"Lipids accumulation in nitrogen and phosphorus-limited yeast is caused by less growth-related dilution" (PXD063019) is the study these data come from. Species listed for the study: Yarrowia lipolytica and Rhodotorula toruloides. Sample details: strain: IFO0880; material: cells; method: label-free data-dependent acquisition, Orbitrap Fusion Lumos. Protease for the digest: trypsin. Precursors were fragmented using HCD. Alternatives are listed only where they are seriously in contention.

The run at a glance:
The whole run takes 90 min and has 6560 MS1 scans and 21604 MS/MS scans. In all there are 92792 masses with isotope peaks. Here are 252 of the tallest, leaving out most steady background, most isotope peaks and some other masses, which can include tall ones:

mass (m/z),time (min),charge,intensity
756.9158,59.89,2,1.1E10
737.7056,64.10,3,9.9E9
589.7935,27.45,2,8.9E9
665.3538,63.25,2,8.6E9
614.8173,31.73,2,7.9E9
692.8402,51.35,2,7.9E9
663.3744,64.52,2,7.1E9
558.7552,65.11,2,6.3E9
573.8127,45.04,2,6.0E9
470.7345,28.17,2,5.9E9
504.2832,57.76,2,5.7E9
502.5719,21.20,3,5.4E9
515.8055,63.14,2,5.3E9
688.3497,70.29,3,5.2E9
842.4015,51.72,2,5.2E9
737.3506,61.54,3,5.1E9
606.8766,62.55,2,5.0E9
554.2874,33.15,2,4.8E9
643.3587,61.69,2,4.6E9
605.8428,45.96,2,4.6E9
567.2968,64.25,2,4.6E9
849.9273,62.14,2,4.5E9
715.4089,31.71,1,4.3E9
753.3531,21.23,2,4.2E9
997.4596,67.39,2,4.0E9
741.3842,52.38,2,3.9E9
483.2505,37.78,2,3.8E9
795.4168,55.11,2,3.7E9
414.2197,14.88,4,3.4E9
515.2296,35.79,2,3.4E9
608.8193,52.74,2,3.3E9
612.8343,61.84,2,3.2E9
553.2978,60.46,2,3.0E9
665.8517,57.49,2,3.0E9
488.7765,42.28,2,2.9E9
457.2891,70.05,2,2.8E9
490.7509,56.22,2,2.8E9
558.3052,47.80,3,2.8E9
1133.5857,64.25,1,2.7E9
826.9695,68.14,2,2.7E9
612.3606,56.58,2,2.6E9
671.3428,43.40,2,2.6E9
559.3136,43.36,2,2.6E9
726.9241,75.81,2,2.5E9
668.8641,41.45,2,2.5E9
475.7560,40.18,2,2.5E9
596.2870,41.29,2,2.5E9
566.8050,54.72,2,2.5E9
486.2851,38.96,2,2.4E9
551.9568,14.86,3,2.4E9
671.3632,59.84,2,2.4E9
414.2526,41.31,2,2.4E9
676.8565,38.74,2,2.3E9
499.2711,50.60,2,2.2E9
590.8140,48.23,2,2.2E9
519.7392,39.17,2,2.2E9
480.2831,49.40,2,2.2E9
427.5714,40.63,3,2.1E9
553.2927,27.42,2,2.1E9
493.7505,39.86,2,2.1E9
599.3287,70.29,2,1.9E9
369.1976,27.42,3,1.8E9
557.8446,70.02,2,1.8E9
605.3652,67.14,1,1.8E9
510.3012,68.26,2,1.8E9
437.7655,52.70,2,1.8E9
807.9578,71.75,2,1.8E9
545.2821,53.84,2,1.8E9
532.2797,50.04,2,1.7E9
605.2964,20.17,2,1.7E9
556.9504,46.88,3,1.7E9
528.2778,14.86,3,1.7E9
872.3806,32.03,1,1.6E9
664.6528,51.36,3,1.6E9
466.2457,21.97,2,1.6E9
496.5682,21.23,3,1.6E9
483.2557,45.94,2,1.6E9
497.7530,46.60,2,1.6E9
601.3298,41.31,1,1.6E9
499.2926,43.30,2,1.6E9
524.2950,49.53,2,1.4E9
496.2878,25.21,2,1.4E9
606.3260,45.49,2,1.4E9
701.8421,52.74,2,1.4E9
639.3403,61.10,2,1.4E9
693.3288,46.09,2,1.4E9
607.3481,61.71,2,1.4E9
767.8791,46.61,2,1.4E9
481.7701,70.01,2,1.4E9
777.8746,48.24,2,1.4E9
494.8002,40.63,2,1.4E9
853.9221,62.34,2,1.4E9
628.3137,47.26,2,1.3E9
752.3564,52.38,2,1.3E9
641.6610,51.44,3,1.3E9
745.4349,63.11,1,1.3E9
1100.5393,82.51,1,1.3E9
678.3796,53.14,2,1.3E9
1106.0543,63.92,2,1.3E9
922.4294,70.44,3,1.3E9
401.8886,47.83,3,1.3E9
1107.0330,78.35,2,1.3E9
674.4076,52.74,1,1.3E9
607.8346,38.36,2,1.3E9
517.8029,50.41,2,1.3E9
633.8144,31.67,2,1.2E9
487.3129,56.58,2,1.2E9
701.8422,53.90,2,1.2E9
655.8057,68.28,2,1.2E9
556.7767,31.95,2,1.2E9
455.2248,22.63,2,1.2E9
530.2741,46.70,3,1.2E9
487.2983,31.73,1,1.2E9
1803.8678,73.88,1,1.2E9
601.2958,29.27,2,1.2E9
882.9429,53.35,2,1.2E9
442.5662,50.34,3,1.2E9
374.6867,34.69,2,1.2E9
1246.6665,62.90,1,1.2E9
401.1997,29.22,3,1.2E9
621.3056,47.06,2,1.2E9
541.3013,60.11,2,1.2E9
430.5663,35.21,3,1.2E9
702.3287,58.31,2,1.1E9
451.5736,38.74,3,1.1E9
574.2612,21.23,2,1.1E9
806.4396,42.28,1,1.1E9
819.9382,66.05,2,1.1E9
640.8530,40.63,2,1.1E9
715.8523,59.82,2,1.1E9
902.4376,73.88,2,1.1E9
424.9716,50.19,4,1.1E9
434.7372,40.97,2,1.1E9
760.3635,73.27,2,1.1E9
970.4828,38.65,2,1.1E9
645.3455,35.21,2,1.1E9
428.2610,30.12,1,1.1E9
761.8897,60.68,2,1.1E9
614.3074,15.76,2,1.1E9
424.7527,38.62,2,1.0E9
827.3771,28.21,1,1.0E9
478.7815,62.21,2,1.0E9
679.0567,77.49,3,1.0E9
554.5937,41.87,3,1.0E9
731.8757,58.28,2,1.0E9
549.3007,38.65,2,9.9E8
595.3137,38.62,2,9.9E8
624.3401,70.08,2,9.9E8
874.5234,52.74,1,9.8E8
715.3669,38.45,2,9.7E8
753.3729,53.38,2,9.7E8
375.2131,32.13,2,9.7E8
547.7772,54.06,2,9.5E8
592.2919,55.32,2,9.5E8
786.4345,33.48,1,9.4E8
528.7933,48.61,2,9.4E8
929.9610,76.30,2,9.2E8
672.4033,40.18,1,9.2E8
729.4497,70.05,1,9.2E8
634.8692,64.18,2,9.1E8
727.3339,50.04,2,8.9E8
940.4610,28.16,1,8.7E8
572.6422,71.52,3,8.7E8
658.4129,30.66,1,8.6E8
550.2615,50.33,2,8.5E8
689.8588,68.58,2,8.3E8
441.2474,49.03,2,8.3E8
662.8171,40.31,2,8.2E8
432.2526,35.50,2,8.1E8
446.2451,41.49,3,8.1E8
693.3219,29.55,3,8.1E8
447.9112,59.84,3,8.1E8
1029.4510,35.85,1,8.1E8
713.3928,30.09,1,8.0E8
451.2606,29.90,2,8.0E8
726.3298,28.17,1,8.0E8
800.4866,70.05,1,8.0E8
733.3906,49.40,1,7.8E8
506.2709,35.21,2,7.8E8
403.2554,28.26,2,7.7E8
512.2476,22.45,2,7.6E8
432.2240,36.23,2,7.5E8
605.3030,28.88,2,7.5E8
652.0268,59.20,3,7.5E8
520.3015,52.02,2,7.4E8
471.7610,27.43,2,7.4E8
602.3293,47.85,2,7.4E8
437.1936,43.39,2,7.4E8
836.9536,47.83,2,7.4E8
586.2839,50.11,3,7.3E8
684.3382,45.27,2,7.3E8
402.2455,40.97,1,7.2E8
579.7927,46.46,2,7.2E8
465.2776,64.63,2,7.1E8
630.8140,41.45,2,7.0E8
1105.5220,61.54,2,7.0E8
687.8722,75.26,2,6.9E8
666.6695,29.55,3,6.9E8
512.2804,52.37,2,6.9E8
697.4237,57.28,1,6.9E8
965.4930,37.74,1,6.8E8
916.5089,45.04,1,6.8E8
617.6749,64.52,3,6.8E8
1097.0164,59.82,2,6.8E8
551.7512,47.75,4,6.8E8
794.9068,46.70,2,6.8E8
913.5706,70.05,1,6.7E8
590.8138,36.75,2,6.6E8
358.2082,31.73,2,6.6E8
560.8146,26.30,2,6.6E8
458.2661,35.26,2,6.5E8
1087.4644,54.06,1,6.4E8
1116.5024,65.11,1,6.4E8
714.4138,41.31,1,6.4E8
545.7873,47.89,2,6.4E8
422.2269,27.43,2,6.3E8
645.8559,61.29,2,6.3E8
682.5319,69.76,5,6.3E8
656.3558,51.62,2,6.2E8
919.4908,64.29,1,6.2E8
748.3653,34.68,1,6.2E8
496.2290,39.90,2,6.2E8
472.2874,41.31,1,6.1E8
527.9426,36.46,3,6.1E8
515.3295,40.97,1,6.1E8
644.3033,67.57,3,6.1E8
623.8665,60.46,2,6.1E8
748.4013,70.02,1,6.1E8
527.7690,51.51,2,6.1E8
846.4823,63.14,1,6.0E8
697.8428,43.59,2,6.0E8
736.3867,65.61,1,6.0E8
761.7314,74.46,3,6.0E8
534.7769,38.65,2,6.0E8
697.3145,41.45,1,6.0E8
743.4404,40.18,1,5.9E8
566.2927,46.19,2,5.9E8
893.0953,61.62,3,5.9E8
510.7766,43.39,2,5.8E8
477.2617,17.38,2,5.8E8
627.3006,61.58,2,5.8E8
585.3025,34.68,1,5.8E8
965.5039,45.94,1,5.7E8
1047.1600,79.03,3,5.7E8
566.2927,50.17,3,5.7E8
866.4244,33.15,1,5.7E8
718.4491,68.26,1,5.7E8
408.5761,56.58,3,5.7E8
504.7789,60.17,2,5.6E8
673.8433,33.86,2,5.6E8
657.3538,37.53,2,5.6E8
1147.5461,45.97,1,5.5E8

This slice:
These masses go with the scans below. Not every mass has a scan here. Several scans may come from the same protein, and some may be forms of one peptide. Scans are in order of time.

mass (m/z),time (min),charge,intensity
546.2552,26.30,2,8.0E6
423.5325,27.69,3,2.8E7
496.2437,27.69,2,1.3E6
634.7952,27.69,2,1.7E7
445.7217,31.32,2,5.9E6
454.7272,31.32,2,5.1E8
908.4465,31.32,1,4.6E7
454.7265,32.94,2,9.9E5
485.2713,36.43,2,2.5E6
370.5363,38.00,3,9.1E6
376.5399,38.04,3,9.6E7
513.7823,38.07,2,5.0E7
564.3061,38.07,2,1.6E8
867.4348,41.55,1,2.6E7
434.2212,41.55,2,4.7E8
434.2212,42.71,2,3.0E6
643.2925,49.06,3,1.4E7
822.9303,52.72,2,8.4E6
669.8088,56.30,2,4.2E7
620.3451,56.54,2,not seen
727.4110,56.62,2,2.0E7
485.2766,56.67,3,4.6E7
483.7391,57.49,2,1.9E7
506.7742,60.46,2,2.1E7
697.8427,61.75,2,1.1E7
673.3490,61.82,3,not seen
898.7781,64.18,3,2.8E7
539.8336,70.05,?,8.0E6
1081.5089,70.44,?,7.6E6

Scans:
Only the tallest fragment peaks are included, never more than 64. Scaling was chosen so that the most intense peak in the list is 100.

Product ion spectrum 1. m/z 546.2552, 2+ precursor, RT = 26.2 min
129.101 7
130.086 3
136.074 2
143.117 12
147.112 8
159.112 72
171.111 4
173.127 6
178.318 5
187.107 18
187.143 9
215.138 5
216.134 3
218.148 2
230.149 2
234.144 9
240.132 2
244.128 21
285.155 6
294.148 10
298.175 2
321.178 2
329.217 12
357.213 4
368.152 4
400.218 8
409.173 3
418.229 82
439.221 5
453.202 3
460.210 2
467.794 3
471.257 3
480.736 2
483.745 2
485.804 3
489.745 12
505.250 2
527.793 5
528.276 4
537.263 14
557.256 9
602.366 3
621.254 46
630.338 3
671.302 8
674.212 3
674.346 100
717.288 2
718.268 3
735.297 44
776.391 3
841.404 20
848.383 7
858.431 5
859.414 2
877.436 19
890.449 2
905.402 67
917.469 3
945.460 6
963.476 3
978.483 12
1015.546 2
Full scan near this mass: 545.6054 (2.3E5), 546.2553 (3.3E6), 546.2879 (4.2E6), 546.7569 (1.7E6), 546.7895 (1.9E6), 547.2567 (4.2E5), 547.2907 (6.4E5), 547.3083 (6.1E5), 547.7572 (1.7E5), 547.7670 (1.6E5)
Assignment: SVGINPDDM[Oxidation]K 0.99
Ion assignments: y1 147.112, y2 294.148, y3 409.173, y5 621.254, y6 735.297, y6²⁺ 368.152, y7 848.383, y8 905.402, y8²⁺ 453.202, b2 187.107, b3 244.128, b4 357.213, b5 471.257, y1-H2O 129.101, y1-NH3 130.086, y2-CH4SO 230.149, y5-CH4SO 557.256, y6-CH4SO 671.302, y6-H2O 717.288, y6-NH3 718.268, y8-CH4SO 841.404, a2 159.112, a3 216.134, a4 329.217, GI-CO internal 143.117, GI internal 171.111, GIN internal 285.155

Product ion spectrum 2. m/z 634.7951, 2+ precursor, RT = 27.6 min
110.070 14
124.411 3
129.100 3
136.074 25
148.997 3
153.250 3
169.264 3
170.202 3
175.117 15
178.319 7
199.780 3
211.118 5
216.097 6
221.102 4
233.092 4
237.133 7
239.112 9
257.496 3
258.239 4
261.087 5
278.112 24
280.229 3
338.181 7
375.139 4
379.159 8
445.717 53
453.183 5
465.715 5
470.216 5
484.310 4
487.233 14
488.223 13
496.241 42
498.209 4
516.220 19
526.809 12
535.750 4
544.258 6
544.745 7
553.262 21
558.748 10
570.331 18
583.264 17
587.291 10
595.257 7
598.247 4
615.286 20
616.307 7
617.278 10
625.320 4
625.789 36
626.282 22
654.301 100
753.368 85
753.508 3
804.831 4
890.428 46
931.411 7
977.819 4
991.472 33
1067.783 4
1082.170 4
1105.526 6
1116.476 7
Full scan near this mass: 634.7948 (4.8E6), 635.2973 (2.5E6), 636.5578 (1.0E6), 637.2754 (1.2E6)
Assignment: YNTHVANMYR 0.99
Ion assignments: y1 175.117, y2 338.181, y4 583.264, y5 654.301, y6 753.368, y7 890.428, y7²⁺ 445.717, y8 991.472, y8²⁺ 496.241, y9 1105.526, y9²⁺ 553.262, b2 278.112, b3 379.159, b4 516.220, b5 615.286, b8 931.411, y8-H2O²⁺ 487.233, y9-H2O²⁺ 544.258, y9-NH3²⁺ 544.745, b2-NH3 261.087, b4-H2O 498.209, a4 488.223, a5 587.291, precursor-H2O²⁺ 625.789, precursor-NH3²⁺ 626.282, TH-CO internal 211.118, NT internal 216.097, TH-H2O internal 221.102, HV internal 237.133, TH internal 239.112, imm H 110.070, imm Y 136.074

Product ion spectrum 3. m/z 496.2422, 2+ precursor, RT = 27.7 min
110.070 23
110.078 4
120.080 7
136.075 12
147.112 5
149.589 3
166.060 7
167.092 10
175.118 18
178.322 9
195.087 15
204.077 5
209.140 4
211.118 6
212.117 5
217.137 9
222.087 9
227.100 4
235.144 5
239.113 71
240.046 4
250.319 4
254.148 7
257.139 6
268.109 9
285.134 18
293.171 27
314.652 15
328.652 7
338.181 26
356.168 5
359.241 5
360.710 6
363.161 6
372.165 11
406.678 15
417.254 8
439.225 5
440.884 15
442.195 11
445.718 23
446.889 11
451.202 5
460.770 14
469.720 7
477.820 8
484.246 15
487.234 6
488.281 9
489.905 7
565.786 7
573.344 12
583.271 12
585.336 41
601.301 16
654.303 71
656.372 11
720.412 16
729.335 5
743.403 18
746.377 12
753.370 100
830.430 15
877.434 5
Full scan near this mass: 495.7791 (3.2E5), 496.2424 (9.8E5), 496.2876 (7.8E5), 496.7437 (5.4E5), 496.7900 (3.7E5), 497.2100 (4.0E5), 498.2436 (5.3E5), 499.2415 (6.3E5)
Against scan 2, this peptide measures about 277.11 Da lighter. The two peak together, so the shorter may have broken off the longer in the ion source. Shared peaks include scan 2's y1, y4, y6 and y7²⁺. Moved by the same mass: that scan's b4 to 239.113 (b2 here), b5 to 338.181 (b3 here), b8 to 654.303 (b6 here).
Assignment: THVANMYR 0.99
Ion assignments: y1 175.118, y4 583.271, y6 753.370, y7²⁺ 445.718, b2 239.113, b3 338.181, b6 654.303, a2 211.118, precursor-H2O²⁺ 487.234, imm H 110.070, imm Y 136.075

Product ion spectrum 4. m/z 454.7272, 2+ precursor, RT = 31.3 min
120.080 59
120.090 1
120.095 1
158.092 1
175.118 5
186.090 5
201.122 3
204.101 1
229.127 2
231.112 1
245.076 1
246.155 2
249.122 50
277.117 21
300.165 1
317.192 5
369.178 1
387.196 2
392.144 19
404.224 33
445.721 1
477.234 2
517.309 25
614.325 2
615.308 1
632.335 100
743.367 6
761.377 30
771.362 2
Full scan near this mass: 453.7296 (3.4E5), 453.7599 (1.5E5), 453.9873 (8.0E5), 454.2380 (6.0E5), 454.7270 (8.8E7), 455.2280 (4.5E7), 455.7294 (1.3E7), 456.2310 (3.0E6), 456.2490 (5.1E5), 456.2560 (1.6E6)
Assignment: FEDISAAR 0.99
Ion assignments: y1 175.118, y2 246.155, y3 317.192, y4 404.224, y5 517.309, y6 632.335, y7 761.377, b2 277.117, b3 392.144, y1-NH3 158.092, y2-NH3 229.127, y3-NH3 300.165, y4-NH3 387.196, y6-H2O 614.325, y6-NH3 615.308, y7-H2O 743.367, a2 249.122, precursor-H2O²⁺ 445.721, IS internal 201.122, ED internal 245.076, imm F 120.080

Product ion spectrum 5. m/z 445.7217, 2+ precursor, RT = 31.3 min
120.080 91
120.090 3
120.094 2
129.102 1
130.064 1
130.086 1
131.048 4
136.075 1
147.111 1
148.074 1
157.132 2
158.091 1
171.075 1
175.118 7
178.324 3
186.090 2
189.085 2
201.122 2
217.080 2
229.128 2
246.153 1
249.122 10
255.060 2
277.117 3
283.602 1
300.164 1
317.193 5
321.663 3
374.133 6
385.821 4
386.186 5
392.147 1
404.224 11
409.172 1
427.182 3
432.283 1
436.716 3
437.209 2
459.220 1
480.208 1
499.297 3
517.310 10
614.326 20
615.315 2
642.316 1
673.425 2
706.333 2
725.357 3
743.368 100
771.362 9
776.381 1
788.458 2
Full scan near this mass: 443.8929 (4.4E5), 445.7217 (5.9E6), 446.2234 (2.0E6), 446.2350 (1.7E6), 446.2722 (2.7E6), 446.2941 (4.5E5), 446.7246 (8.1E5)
Compared with scan 4, the neutral mass is about 18.01 Da lighter. Shared peaks include that scan's b2, y1, y2, y3, y4 and y5. Moved by the same mass: that scan's b3 to 374.133, y6 to 614.326, y7 to 743.368.
Assignment: FED[Dehydrated]ISAAR 0.90
Ion assignments: y1 175.118, y2 246.153, y3 317.193, y4 404.224, y5 517.310, y6 614.326, y7 743.368, b2 277.117, b3 374.133, y1-NH3 158.091, y2-NH3 229.128, y3-NH3 300.164, y5-H2O 499.297, y7-H2O 725.357, a2 249.122, precursor-H2O²⁺ 436.716, precursor-NH3²⁺ 437.209, IS internal 201.122, ED[Dehydrated]IS internal 427.182, imm F 120.080

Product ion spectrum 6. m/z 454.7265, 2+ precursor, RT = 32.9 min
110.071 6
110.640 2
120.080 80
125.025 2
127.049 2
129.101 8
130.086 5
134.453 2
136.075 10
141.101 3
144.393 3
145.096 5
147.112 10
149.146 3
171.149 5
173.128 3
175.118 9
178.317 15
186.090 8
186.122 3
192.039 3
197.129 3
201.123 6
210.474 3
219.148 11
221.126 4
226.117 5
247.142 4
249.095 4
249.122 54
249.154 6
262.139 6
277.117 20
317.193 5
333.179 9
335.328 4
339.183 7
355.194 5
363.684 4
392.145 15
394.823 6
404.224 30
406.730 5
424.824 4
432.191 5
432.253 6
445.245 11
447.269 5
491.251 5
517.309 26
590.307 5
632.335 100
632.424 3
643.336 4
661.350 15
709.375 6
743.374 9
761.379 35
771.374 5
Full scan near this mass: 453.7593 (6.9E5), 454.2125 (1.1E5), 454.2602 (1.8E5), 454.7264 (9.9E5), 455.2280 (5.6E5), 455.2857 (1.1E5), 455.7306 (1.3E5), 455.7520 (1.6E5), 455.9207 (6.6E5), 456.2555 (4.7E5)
Same precursor as scan 4, but 2 min later. The peaks in common include that scan's b2, b3, y1, y3, y4, y5, y6 and y7.
Assignment: FEDISAAR 0.99
Ion assignments: y1 175.118, y3 317.193, y4 404.224, y5 517.309, y6 632.335, y7 761.379, b2 277.117, b3 392.145, y7-H2O 743.374, a2 249.122, IS-CO internal 173.128, IS internal 201.123, imm F 120.080

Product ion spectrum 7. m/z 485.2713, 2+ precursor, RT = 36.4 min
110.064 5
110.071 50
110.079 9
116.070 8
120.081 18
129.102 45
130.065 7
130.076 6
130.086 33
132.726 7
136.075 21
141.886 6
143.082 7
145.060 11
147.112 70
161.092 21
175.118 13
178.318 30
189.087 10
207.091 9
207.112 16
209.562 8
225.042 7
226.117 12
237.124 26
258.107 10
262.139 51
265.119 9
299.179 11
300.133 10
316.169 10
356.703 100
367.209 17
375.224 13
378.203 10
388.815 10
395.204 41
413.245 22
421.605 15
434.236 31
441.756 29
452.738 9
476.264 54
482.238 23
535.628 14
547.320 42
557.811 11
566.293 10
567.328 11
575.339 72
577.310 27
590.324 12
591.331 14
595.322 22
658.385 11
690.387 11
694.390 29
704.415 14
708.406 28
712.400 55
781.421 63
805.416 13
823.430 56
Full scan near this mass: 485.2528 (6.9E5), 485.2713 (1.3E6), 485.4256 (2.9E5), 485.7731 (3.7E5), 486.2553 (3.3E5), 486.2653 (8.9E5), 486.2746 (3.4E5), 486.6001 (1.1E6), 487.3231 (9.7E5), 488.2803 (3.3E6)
Assignment: SGLHSILDK 0.99
Ion assignments: y1 147.112, y2 262.139, y3 375.224, y5 575.339, y6 712.400, y6²⁺ 356.703, y7²⁺ 413.245, y8²⁺ 441.756, b2 145.060, b4 395.204, b5 482.238, b6 595.322, b7 708.406, b8 823.430, y1-H2O 129.102, y1-NH3 130.086, y6-H2O 694.390, b6-H2O 577.310, b7-H2O 690.387, b8-H2O 805.416, a4 367.209, a6 567.328, precursor-H2O²⁺ 476.264, imm H 110.071

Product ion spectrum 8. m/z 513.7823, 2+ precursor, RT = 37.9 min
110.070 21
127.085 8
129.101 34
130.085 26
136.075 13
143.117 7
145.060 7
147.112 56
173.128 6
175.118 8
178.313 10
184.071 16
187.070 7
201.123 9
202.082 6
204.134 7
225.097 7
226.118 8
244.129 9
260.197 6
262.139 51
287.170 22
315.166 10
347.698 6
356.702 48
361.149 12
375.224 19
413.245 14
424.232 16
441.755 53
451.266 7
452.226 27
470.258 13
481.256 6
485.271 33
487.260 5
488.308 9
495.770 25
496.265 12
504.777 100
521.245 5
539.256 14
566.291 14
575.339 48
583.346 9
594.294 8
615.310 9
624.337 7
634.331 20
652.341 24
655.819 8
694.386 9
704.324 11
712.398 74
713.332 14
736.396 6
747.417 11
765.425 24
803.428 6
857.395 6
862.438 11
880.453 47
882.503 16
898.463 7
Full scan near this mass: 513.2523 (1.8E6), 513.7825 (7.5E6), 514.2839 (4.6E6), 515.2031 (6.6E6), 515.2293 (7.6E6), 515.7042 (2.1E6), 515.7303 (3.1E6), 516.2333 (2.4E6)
Against scan 7, this peptide measures about 57.02 Da heavier. The peaks in common include scan 7's y1, y2, y3, y5, y6, y6²⁺, y7²⁺ and y8²⁺. Shifted by that mass: that scan's b2 to 202.082 (b3 here), b4 to 452.226 (b5 here), b5 to 539.256 (b6 here), b6 to 652.341 (b7 here), b7 to 765.425 (b8 here).
Assignment: GSGLHSILDK 0.99
Ion assignments: y1 147.112, y2 262.139, y3 375.224, y4 488.308, y5 575.339, y6 712.398, y6²⁺ 356.702, y7²⁺ 413.245, y8 882.503, y8²⁺ 441.755, y9²⁺ 485.271, b2 145.060, b3 202.082, b4 315.166, b5 452.226, b6 539.256, b7 652.341, b8 765.425, b9 880.453, y1-H2O 129.101, y1-NH3 130.085, y2-H2O 244.129, y6-H2O 694.386, y6-H2O²⁺ 347.698, b3-H2O 184.071, b6-H2O 521.245, b7-H2O 634.331, b8-H2O 747.417, b9-H2O 862.438, a4 287.170, a5 424.232, precursor-H2O²⁺ 504.777, SI-CO internal 173.128, SI internal 201.123, HS internal 225.097, LHSI internal 451.266, imm H 110.070

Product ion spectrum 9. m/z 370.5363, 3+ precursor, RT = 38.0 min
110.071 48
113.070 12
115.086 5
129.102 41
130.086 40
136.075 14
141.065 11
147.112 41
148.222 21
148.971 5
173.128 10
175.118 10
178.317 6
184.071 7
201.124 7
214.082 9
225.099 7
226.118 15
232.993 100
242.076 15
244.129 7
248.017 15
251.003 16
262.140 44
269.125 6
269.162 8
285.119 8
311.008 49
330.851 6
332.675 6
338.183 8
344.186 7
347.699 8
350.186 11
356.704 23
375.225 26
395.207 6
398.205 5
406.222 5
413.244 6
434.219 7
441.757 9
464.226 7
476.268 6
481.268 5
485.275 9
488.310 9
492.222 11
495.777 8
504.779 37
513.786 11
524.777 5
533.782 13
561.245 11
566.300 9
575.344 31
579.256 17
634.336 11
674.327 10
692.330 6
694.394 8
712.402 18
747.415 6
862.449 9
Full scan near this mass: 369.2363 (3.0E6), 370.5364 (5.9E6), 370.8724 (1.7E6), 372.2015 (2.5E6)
Compared with scan 8, the neutral mass is about 83.04 Da heavier. The peaks in common include scan 8's y2, y3, y4, y5, y6, y6²⁺, y7²⁺ and y8²⁺. Moved by the same mass: scan 8's b3 to 285.119 (b4 here), b4 to 398.205 (b5 here).
Assignment: TGS[Dehydrated]GLHSILDK 0.60; or T[Dehydrated]GSGLHSILDK 0.25
Ion assignments, taking the likeliest candidate: y1 147.112, y2 262.140, y3 375.225, y4 488.310, y5 575.344, y6 712.402, y6²⁺ 356.704, y7²⁺ 413.244, y8²⁺ 441.757, y9²⁺ 476.268, y10²⁺ 504.779, b4 285.119, b5 398.205, y1-H2O 129.102, y1-NH3 130.086, y2-H2O 244.129, y6-H2O 694.394, y6-H2O²⁺ 347.699, y10-H2O²⁺ 495.777, b2-H2O 141.065, SI-CO internal 173.128, GS[Dehydrated]G internal 184.071, SI internal 201.124, HS internal 225.099, LHS internal 338.183, GLHS internal 395.207, imm H 110.071

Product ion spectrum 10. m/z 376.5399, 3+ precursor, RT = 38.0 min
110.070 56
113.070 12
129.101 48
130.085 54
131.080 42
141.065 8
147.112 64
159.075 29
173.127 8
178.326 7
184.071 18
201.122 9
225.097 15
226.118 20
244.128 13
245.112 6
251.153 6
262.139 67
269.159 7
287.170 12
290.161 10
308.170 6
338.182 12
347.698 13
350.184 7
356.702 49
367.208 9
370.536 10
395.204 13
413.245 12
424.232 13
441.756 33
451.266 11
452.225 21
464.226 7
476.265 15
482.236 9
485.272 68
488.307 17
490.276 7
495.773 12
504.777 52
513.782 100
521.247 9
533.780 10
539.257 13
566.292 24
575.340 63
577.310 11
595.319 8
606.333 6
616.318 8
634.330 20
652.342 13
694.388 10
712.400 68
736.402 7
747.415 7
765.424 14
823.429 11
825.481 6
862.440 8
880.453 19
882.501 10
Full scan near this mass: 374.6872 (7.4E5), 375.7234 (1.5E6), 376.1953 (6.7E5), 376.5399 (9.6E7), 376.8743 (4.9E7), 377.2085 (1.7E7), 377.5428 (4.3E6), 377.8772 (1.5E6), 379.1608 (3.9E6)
Compared with scan 8, the neutral mass is about 101.05 Da heavier. The two peak together, so the shorter may have broken off the longer in the ion source. The peaks in common include scan 8's y4, y5, y6, y6²⁺, y7²⁺, y8, y8²⁺ and y9²⁺.
Assignment: TGSGLHSILDK 0.99
Ion assignments: y1 147.112, y2 262.139, y4 488.307, y5 575.340, y6 712.400, y6²⁺ 356.702, y7 825.481, y7²⁺ 413.245, y8 882.501, y8²⁺ 441.756, y9²⁺ 485.272, y10²⁺ 513.782, b2 159.075, y1-H2O 129.101, y1-NH3 130.085, y2-H2O 244.128, y2-NH3 245.112, y6-H2O 694.388, y6-H2O²⁺ 347.698, y9-H2O²⁺ 476.265, y10-H2O²⁺ 504.777, b2-H2O 141.065, a2 131.080, precursor-H2O³⁺ 370.536, SI-CO internal 173.127, SI internal 201.122, HS internal 225.097, GLH internal 308.170, LHS internal 338.182, SGLH internal 395.204, LHSI internal 451.266, imm H 110.070

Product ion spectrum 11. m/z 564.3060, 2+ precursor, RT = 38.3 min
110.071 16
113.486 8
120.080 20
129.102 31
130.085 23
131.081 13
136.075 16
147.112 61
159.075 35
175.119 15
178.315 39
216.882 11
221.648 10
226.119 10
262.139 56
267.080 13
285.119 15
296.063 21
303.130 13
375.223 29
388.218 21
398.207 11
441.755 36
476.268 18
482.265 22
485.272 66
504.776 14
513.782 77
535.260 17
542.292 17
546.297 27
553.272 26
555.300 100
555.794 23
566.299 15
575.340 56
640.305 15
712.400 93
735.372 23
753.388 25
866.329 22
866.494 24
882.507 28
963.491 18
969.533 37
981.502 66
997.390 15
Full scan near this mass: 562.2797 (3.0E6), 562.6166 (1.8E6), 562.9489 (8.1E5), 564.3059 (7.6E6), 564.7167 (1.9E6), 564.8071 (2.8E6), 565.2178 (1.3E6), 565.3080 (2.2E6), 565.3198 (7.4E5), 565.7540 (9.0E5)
Same neutral mass as scan 10, at another charge and at about the same time. Shared peaks include that scan's y1, y2, y5, y6, y8, y8²⁺, y9²⁺ and y10²⁺.
Assignment: TGSGLHSILDK 0.99
Ion assignments: y1 147.112, y2 262.139, y3 375.223, y5 575.340, y6 712.400, y8 882.507, y8²⁺ 441.755, y9 969.533, y9²⁺ 485.272, y10²⁺ 513.782, b2 159.075, b4 303.130, b6 553.272, b7 640.305, b8 753.388, b10 981.502, y1-H2O 129.102, y1-NH3 130.085, y9-H2O²⁺ 476.268, y10-H2O²⁺ 504.776, b4-H2O 285.119, b5-H2O 398.207, b6-H2O 535.260, b8-H2O 735.372, b10-H2O 963.491, a2 131.081, precursor-H2O²⁺ 555.300, precursor-NH3²⁺ 555.794, imm H 110.071

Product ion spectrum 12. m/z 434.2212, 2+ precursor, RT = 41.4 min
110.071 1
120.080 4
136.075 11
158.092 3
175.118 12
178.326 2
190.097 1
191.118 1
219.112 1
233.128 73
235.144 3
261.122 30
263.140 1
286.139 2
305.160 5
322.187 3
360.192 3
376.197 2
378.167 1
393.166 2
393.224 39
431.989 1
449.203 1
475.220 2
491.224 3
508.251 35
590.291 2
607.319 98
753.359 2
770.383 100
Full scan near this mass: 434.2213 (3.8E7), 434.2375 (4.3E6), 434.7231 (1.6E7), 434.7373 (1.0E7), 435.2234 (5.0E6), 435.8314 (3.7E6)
Assignment: PYVDAFR 0.99
Ion assignments: y1 175.118, y2 322.187, y3 393.224, y4 508.251, y5 607.319, y6 770.383, b2 261.122, b3 360.192, b4 475.220, y1-NH3 158.092, y2-NH3 305.160, y3-NH3 376.197, y4-NH3 491.224, y5-NH3 590.291, y6-NH3 753.359, a2 233.128, AF-CO internal 191.118, AF internal 219.112, YV-CO internal 235.144, YV internal 263.140, VDA internal 286.139, YVD internal 378.167, YVDA internal 449.203, imm F 120.080, imm Y 136.075

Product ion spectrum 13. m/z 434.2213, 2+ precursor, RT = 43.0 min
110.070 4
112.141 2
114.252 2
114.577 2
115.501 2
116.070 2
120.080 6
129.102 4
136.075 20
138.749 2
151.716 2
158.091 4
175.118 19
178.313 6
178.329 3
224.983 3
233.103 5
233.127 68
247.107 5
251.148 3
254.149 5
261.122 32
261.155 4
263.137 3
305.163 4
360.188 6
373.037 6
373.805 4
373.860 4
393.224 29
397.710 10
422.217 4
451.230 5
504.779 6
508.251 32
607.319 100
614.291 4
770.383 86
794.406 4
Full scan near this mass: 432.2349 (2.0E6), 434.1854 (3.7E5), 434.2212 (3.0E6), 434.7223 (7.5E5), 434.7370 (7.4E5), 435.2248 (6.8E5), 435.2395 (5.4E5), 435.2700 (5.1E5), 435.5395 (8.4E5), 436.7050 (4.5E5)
The same precursor as scan 12, but 2 min later. Shared peaks include scan 12's b2, b3, y1, y3, y4, y5 and y6.
Assignment: PYVDAFR 0.99
Ion assignments: y1 175.118, y3 393.224, y4 508.251, y5 607.319, y6 770.383, b2 261.122, b3 360.188, y1-NH3 158.091, y2-NH3 305.163, a2 233.127, YV internal 263.137, imm F 120.080, imm Y 136.075

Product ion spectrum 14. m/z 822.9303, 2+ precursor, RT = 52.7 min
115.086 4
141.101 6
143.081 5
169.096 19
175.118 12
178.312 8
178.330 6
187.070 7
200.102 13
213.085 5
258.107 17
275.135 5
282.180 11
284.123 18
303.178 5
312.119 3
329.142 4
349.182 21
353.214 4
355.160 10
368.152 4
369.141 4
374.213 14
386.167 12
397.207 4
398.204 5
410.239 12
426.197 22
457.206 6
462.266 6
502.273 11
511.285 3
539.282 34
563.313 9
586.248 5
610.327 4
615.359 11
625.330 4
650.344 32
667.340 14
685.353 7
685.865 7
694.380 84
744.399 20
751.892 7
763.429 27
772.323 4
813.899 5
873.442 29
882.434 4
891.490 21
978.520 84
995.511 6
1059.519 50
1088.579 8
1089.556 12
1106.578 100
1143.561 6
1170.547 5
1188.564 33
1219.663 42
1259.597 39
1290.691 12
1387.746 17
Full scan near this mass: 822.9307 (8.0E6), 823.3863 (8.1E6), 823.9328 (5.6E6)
Assignment: AADPALQSQLSTISSR 0.99
Ion assignments: y1 175.118, y3 349.182, y4 462.266, y5 563.313, y6 650.344, y7 763.429, y8 891.490, y9 978.520, y10 1106.578, y11 1219.663, y11²⁺ 610.327, y12 1290.691, y13 1387.746, y13²⁺ 694.380, y14²⁺ 751.892, b2 143.081, b3 258.107, b4 355.160, b5 426.197, b6 539.282, b7 667.340, b9 882.434, b10 995.511, y10-NH3 1089.556, y13-NH3²⁺ 685.865, a2 115.086, a5 398.204, a6 511.285, PA-CO internal 141.101, PA internal 169.096, AD internal 187.070, DP internal 213.085, PAL internal 282.180, ADP internal 284.123, DPAL internal 397.207, PALQ internal 410.239, PALQSQ internal 625.330

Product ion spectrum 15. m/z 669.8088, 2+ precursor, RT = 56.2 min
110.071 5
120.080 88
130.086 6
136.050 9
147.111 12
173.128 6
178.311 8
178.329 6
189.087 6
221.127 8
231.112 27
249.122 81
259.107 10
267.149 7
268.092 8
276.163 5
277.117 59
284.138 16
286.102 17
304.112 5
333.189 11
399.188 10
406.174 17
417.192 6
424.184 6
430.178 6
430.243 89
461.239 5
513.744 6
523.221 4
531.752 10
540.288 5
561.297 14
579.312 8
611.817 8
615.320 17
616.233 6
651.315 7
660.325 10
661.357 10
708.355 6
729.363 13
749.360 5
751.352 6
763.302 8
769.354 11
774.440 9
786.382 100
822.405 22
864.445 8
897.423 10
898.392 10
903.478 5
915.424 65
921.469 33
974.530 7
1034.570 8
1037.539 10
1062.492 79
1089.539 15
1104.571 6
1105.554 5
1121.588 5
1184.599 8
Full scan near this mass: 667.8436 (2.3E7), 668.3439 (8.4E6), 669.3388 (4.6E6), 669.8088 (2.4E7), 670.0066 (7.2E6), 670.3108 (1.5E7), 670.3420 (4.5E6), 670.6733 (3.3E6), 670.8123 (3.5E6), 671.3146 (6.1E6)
Assignment: EFFEGNGQPWK 0.99
Ion assignments: y1 147.111, y2 333.189, y3 430.243, y5 615.320, y6 729.363, y7 786.382, y8 915.424, y9 1062.492, y9²⁺ 531.752, b2 277.117, b3 424.184, y1-NH3 130.086, y4-H2O 540.288, y7-NH3 769.354, y8-H2O 897.423, y8-NH3 898.392, b2-H2O 259.107, b3-H2O 406.174, b7-H2O 763.302, a2 249.122, PW internal 284.138, imm F 120.080

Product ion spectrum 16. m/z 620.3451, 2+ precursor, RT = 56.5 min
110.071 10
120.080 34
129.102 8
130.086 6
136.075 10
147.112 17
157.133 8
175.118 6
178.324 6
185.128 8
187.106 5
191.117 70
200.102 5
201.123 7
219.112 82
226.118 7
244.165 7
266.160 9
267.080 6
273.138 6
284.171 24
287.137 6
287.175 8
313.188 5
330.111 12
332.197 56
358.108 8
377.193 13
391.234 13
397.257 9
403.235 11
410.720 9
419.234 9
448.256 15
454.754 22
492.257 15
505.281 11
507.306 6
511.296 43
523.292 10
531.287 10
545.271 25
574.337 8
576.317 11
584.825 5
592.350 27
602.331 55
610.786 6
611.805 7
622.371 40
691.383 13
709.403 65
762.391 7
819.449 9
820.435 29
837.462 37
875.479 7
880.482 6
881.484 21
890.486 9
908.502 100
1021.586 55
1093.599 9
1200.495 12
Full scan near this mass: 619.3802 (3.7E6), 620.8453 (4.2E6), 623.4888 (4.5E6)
Assignment: AFLAQSPQLHK 0.99
Ion assignments: y1 147.112, y2 284.171, y3 397.257, y5 622.371, y6 709.403, y7 837.462, y7²⁺ 419.234, y8 908.502, y8²⁺ 454.754, y9 1021.586, y9²⁺ 511.296, y10²⁺ 584.825, b2 219.112, b3 332.197, b4 403.235, b5 531.287, b10 1093.599, y1-H2O 129.102, y1-NH3 130.086, y2-H2O 266.160, y4-H2O 507.306, y6-H2O 691.383, y7-H2O 819.449, y7-NH3 820.435, y7-NH3²⁺ 410.720, y8-H2O 890.486, y10-NH3²⁺ 576.317, a2 191.117, LA-CO internal 157.133, LA internal 185.128, AQ internal 200.102, PQ internal 226.118, AQS internal 287.137, LAQ internal 313.188, imm H 110.071, imm F 120.080

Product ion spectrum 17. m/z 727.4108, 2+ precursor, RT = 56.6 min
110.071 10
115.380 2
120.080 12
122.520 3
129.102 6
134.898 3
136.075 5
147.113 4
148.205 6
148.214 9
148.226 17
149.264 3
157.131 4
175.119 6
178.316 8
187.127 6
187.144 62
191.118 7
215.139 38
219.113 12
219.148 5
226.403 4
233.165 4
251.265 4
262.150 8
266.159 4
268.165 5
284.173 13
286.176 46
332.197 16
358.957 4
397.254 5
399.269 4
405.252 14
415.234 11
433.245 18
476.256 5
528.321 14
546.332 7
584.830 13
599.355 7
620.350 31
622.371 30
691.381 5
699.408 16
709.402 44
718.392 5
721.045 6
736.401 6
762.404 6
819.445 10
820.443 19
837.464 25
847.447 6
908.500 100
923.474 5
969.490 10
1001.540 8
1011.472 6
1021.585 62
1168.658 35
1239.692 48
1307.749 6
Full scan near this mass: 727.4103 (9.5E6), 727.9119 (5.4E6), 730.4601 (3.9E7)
Relative to scan 16, this peptide measures about 214.13 Da heavier. Shared peaks include that scan's y2, y3, y5, y6, y7, y8, y9 and y10²⁺. Shifted by that mass: scan 16's b2 to 433.245 (b4 here), b3 to 546.332 (b5 here).
Assignment: TIAFLAQSPQLHK 0.99
Ion assignments: y1 147.113, y2 284.173, y3 397.254, y5 622.371, y6 709.402, y7 837.464, y8 908.500, y9 1021.585, y10 1168.658, y10²⁺ 584.830, y11 1239.692, y11²⁺ 620.350, b2 215.139, b3 286.176, b4 433.245, b5 546.332, y1-H2O 129.102, y7-H2O 819.445, y7-NH3 820.443, b3-H2O 268.165, b4-H2O 415.234, b5-H2O 528.321, b6-H2O 599.355, a2 187.144, a4 405.252, AF-CO internal 191.118, AF internal 219.113, IAF internal 332.197, imm H 110.071, imm F 120.080

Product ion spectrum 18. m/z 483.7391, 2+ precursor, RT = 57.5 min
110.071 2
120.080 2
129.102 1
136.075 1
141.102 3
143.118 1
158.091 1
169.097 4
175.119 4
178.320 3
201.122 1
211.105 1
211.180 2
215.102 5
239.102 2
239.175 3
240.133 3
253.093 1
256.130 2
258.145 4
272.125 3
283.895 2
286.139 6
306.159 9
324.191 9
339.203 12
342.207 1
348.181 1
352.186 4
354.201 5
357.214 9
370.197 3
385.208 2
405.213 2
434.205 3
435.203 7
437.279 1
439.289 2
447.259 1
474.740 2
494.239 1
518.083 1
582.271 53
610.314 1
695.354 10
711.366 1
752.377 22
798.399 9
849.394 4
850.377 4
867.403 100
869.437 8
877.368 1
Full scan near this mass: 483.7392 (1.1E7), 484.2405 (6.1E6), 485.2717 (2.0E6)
Assignment: VN[Deamidated]GIFEMR 0.99
Ion assignments: y1 175.119, y2 306.159, y3 435.203, y4 582.271, y5 695.354, y5²⁺ 348.181, y6 752.377, y7 867.403, y7²⁺ 434.205, b2 215.102, b3 272.125, b4 385.208, y1-NH3 158.091, y7-H2O 849.394, y7-NH3 850.377, a4 357.214, N[Deamidated]GI internal 286.139, imm F 120.080

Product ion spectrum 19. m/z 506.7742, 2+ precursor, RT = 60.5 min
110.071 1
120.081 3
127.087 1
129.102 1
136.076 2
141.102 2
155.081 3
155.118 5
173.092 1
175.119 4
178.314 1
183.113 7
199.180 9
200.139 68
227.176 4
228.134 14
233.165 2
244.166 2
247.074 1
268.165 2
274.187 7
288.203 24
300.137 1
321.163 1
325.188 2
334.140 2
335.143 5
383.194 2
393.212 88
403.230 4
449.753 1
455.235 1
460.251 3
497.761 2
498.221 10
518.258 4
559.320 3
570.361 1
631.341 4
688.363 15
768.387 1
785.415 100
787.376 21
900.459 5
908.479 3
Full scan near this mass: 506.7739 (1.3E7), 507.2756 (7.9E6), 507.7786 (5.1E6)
Assignment: NLPGLDDLR 0.99
Ion assignments: y1 175.119, y2 288.203, y3 403.230, y4 518.258, y5 631.341, y6 688.363, y7 785.415, y7²⁺ 393.212, y8²⁺ 449.753, b2 228.134, b3 325.188, y7-NH3 768.387, a2 200.139, PG-CO internal 127.087, PG internal 155.081, LPG internal 268.165, PGLD internal 383.194, PGLDD internal 498.221
Probable co-eluting peptide: ILC[Nethylmaleimide]VADVR [z=2] - b2 227.176, y2 274.187, b3 455.235, y4 460.251, y5 559.320, y6 787.376, y7 900.459

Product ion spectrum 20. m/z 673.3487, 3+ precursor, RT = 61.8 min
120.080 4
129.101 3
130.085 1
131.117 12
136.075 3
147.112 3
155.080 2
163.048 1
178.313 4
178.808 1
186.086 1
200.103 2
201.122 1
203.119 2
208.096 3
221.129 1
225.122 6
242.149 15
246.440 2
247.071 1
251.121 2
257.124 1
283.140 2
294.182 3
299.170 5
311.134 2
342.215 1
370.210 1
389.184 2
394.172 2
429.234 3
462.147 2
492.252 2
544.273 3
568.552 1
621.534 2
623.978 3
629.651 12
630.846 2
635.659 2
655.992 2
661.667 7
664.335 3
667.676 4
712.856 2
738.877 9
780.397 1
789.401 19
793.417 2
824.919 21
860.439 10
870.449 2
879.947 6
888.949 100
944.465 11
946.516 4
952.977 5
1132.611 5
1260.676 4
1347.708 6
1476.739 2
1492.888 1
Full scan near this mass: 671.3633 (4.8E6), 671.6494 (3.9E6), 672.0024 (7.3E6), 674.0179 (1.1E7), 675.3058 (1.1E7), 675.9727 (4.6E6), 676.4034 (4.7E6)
Assignment: LQGAATESGASVFRVSYFK 0.99
Ion assignments: y1 147.112, y2 294.182, y4 544.273, y7 946.516, y9 1132.611, y11 1260.676, y11²⁺ 630.846, y12 1347.708, y13 1476.739, y13²⁺ 738.877, y14²⁺ 789.401, y15²⁺ 824.919, y16²⁺ 860.439, y17²⁺ 888.949, y18²⁺ 952.977, b2 242.149, b3 299.170, b4 370.210, y1-H2O 129.101, y1-NH3 130.085, y14-H2O²⁺ 780.397, y17-H2O²⁺ 879.947, y18-NH3²⁺ 944.465, b2-NH3 225.122, a4 342.215, precursor-NH3³⁺ 667.676, QG internal 186.086, GAA internal 200.103, QGA internal 257.124, imm F 120.080, imm Y 136.075

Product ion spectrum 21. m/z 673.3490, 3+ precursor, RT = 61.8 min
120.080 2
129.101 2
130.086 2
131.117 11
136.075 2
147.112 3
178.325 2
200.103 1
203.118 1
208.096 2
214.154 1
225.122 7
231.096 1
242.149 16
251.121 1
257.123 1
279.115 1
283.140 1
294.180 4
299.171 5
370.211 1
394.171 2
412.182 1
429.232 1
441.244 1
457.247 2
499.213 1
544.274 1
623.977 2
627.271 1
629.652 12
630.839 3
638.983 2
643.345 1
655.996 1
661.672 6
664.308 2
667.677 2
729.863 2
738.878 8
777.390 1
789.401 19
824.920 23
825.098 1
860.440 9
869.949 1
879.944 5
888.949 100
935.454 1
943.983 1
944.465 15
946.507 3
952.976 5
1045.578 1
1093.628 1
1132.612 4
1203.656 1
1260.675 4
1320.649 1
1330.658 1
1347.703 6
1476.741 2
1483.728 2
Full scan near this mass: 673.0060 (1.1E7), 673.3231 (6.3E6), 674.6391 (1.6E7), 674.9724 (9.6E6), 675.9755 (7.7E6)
Same precursor as scan 20 and at about the same time. The peaks in common include that scan's y12, y13, y13²⁺, y14²⁺, y15²⁺, y16²⁺, y17²⁺ and y18²⁺.
Assignment: LQGAATESGASVFRVSYFK 0.99
Ion assignments: y1 147.112, y2 294.180, y3 457.247, y4 544.274, y5 643.345, y7 946.507, y8 1045.578, y9 1132.612, y10 1203.656, y11 1260.675, y11²⁺ 630.839, y12 1347.703, y13 1476.741, y13²⁺ 738.878, y14²⁺ 789.401, y15²⁺ 824.920, y16²⁺ 860.440, y17²⁺ 888.949, y18²⁺ 952.976, b2 242.149, b3 299.171, b4 370.211, b5 441.244, y1-H2O 129.101, y1-NH3 130.086, y13-H2O²⁺ 729.863, y17-H2O²⁺ 879.944, y18-H2O²⁺ 943.983, y18-NH3²⁺ 944.465, b2-NH3 225.122, a2 214.154, precursor-NH3³⁺ 667.677, GAA internal 200.103, TE internal 231.096, QGA internal 257.123, imm F 120.080, imm Y 136.075

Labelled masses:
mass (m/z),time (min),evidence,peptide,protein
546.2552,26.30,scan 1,SVGINPDDM[Oxidation]K,"Aspartate--tRNA ligase, cytoplasmic (A0A2T0AB94)"
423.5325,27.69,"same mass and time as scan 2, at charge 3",YNTHVANMYR,Arf-GAP domain-containing protein (A0A2T0AGI7)
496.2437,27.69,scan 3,THVANMYR,Arf-GAP domain-containing protein (A0A2T0AGI7)
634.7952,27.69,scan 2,YNTHVANMYR,Arf-GAP domain-containing protein (A0A2T0AGI7)
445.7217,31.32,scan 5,FED[Dehydrated]ISAAR,"Aspartate--tRNA ligase, cytoplasmic (A0A2T0AB94)"
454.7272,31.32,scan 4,FEDISAAR,"Aspartate--tRNA ligase, cytoplasmic (A0A2T0AB94)"
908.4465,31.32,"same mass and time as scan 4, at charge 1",FEDISAAR,"Aspartate--tRNA ligase, cytoplasmic (A0A2T0AB94)"
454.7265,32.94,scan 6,FEDISAAR,"Aspartate--tRNA ligase, cytoplasmic (A0A2T0AB94)"
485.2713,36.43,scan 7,SGLHSILDK,"Aspartate--tRNA ligase, cytoplasmic (A0A2T0AB94)"
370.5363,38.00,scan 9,TGS[Dehydrated]GLHSILDK (site uncertain),"Aspartate--tRNA ligase, cytoplasmic (A0A2T0AB94)"
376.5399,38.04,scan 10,TGSGLHSILDK,"Aspartate--tRNA ligase, cytoplasmic (A0A2T0AB94)"
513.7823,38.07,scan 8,GSGLHSILDK,"Aspartate--tRNA ligase, cytoplasmic (A0A2T0AB94)"
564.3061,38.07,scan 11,TGSGLHSILDK,"Aspartate--tRNA ligase, cytoplasmic (A0A2T0AB94)"
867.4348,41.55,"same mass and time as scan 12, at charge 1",PYVDAFR,"Aspartate--tRNA ligase, cytoplasmic (A0A2T0AB94)"
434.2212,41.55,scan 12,PYVDAFR,"Aspartate--tRNA ligase, cytoplasmic (A0A2T0AB94)"
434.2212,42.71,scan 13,PYVDAFR,"Aspartate--tRNA ligase, cytoplasmic (A0A2T0AB94)"
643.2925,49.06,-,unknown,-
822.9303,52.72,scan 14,AADPALQSQLSTISSR,Arf-GAP domain-containing protein (A0A2T0AGI7)
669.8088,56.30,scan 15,EFFEGNGQPWK,Arf-GAP domain-containing protein (A0A2T0AGI7)
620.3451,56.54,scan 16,AFLAQSPQLHK,"Aspartate--tRNA ligase, cytoplasmic (A0A2T0AB94)"
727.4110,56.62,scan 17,TIAFLAQSPQLHK,"Aspartate--tRNA ligase, cytoplasmic (A0A2T0AB94)"
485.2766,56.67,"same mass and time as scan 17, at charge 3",TIAFLAQSPQLHK,"Aspartate--tRNA ligase, cytoplasmic (A0A2T0AB94)"
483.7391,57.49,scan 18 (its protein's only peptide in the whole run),VN[Deamidated]GIFEMR,SCP2 sterol-binding domain containing protein (A0A511KER3) (rests on one peptide)
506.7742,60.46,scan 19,NLPGLDDLR,Arf-GAP domain-containing protein (A0A2T0AGI7)
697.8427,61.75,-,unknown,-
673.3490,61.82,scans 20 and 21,LQGAATESGASVFRVSYFK,"Aspartate--tRNA ligase, cytoplasmic (A0A2T0AB94)"
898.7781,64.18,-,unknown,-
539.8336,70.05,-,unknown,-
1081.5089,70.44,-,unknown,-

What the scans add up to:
- Scans 1, 4, 5, 6, 7, 8, 9, 10, 11, 12, 13, 16, 17, 20 and 21: 9 peptides of Aspartate--tRNA ligase, cytoplasmic (AAT19DRAFT_14258, A0A2T0AB94). These scans cover residues 41-51, 177-184, 351-382 and 579-595 of its 636 residues.
- Scans 2, 3, 14, 15 and 19: 5 peptides of Arf-GAP domain-containing protein (AAT19DRAFT_12523, A0A2T0AGI7). These scans cover residues 86-96, 104-113, 228-236 and 273-288 of its 457 residues.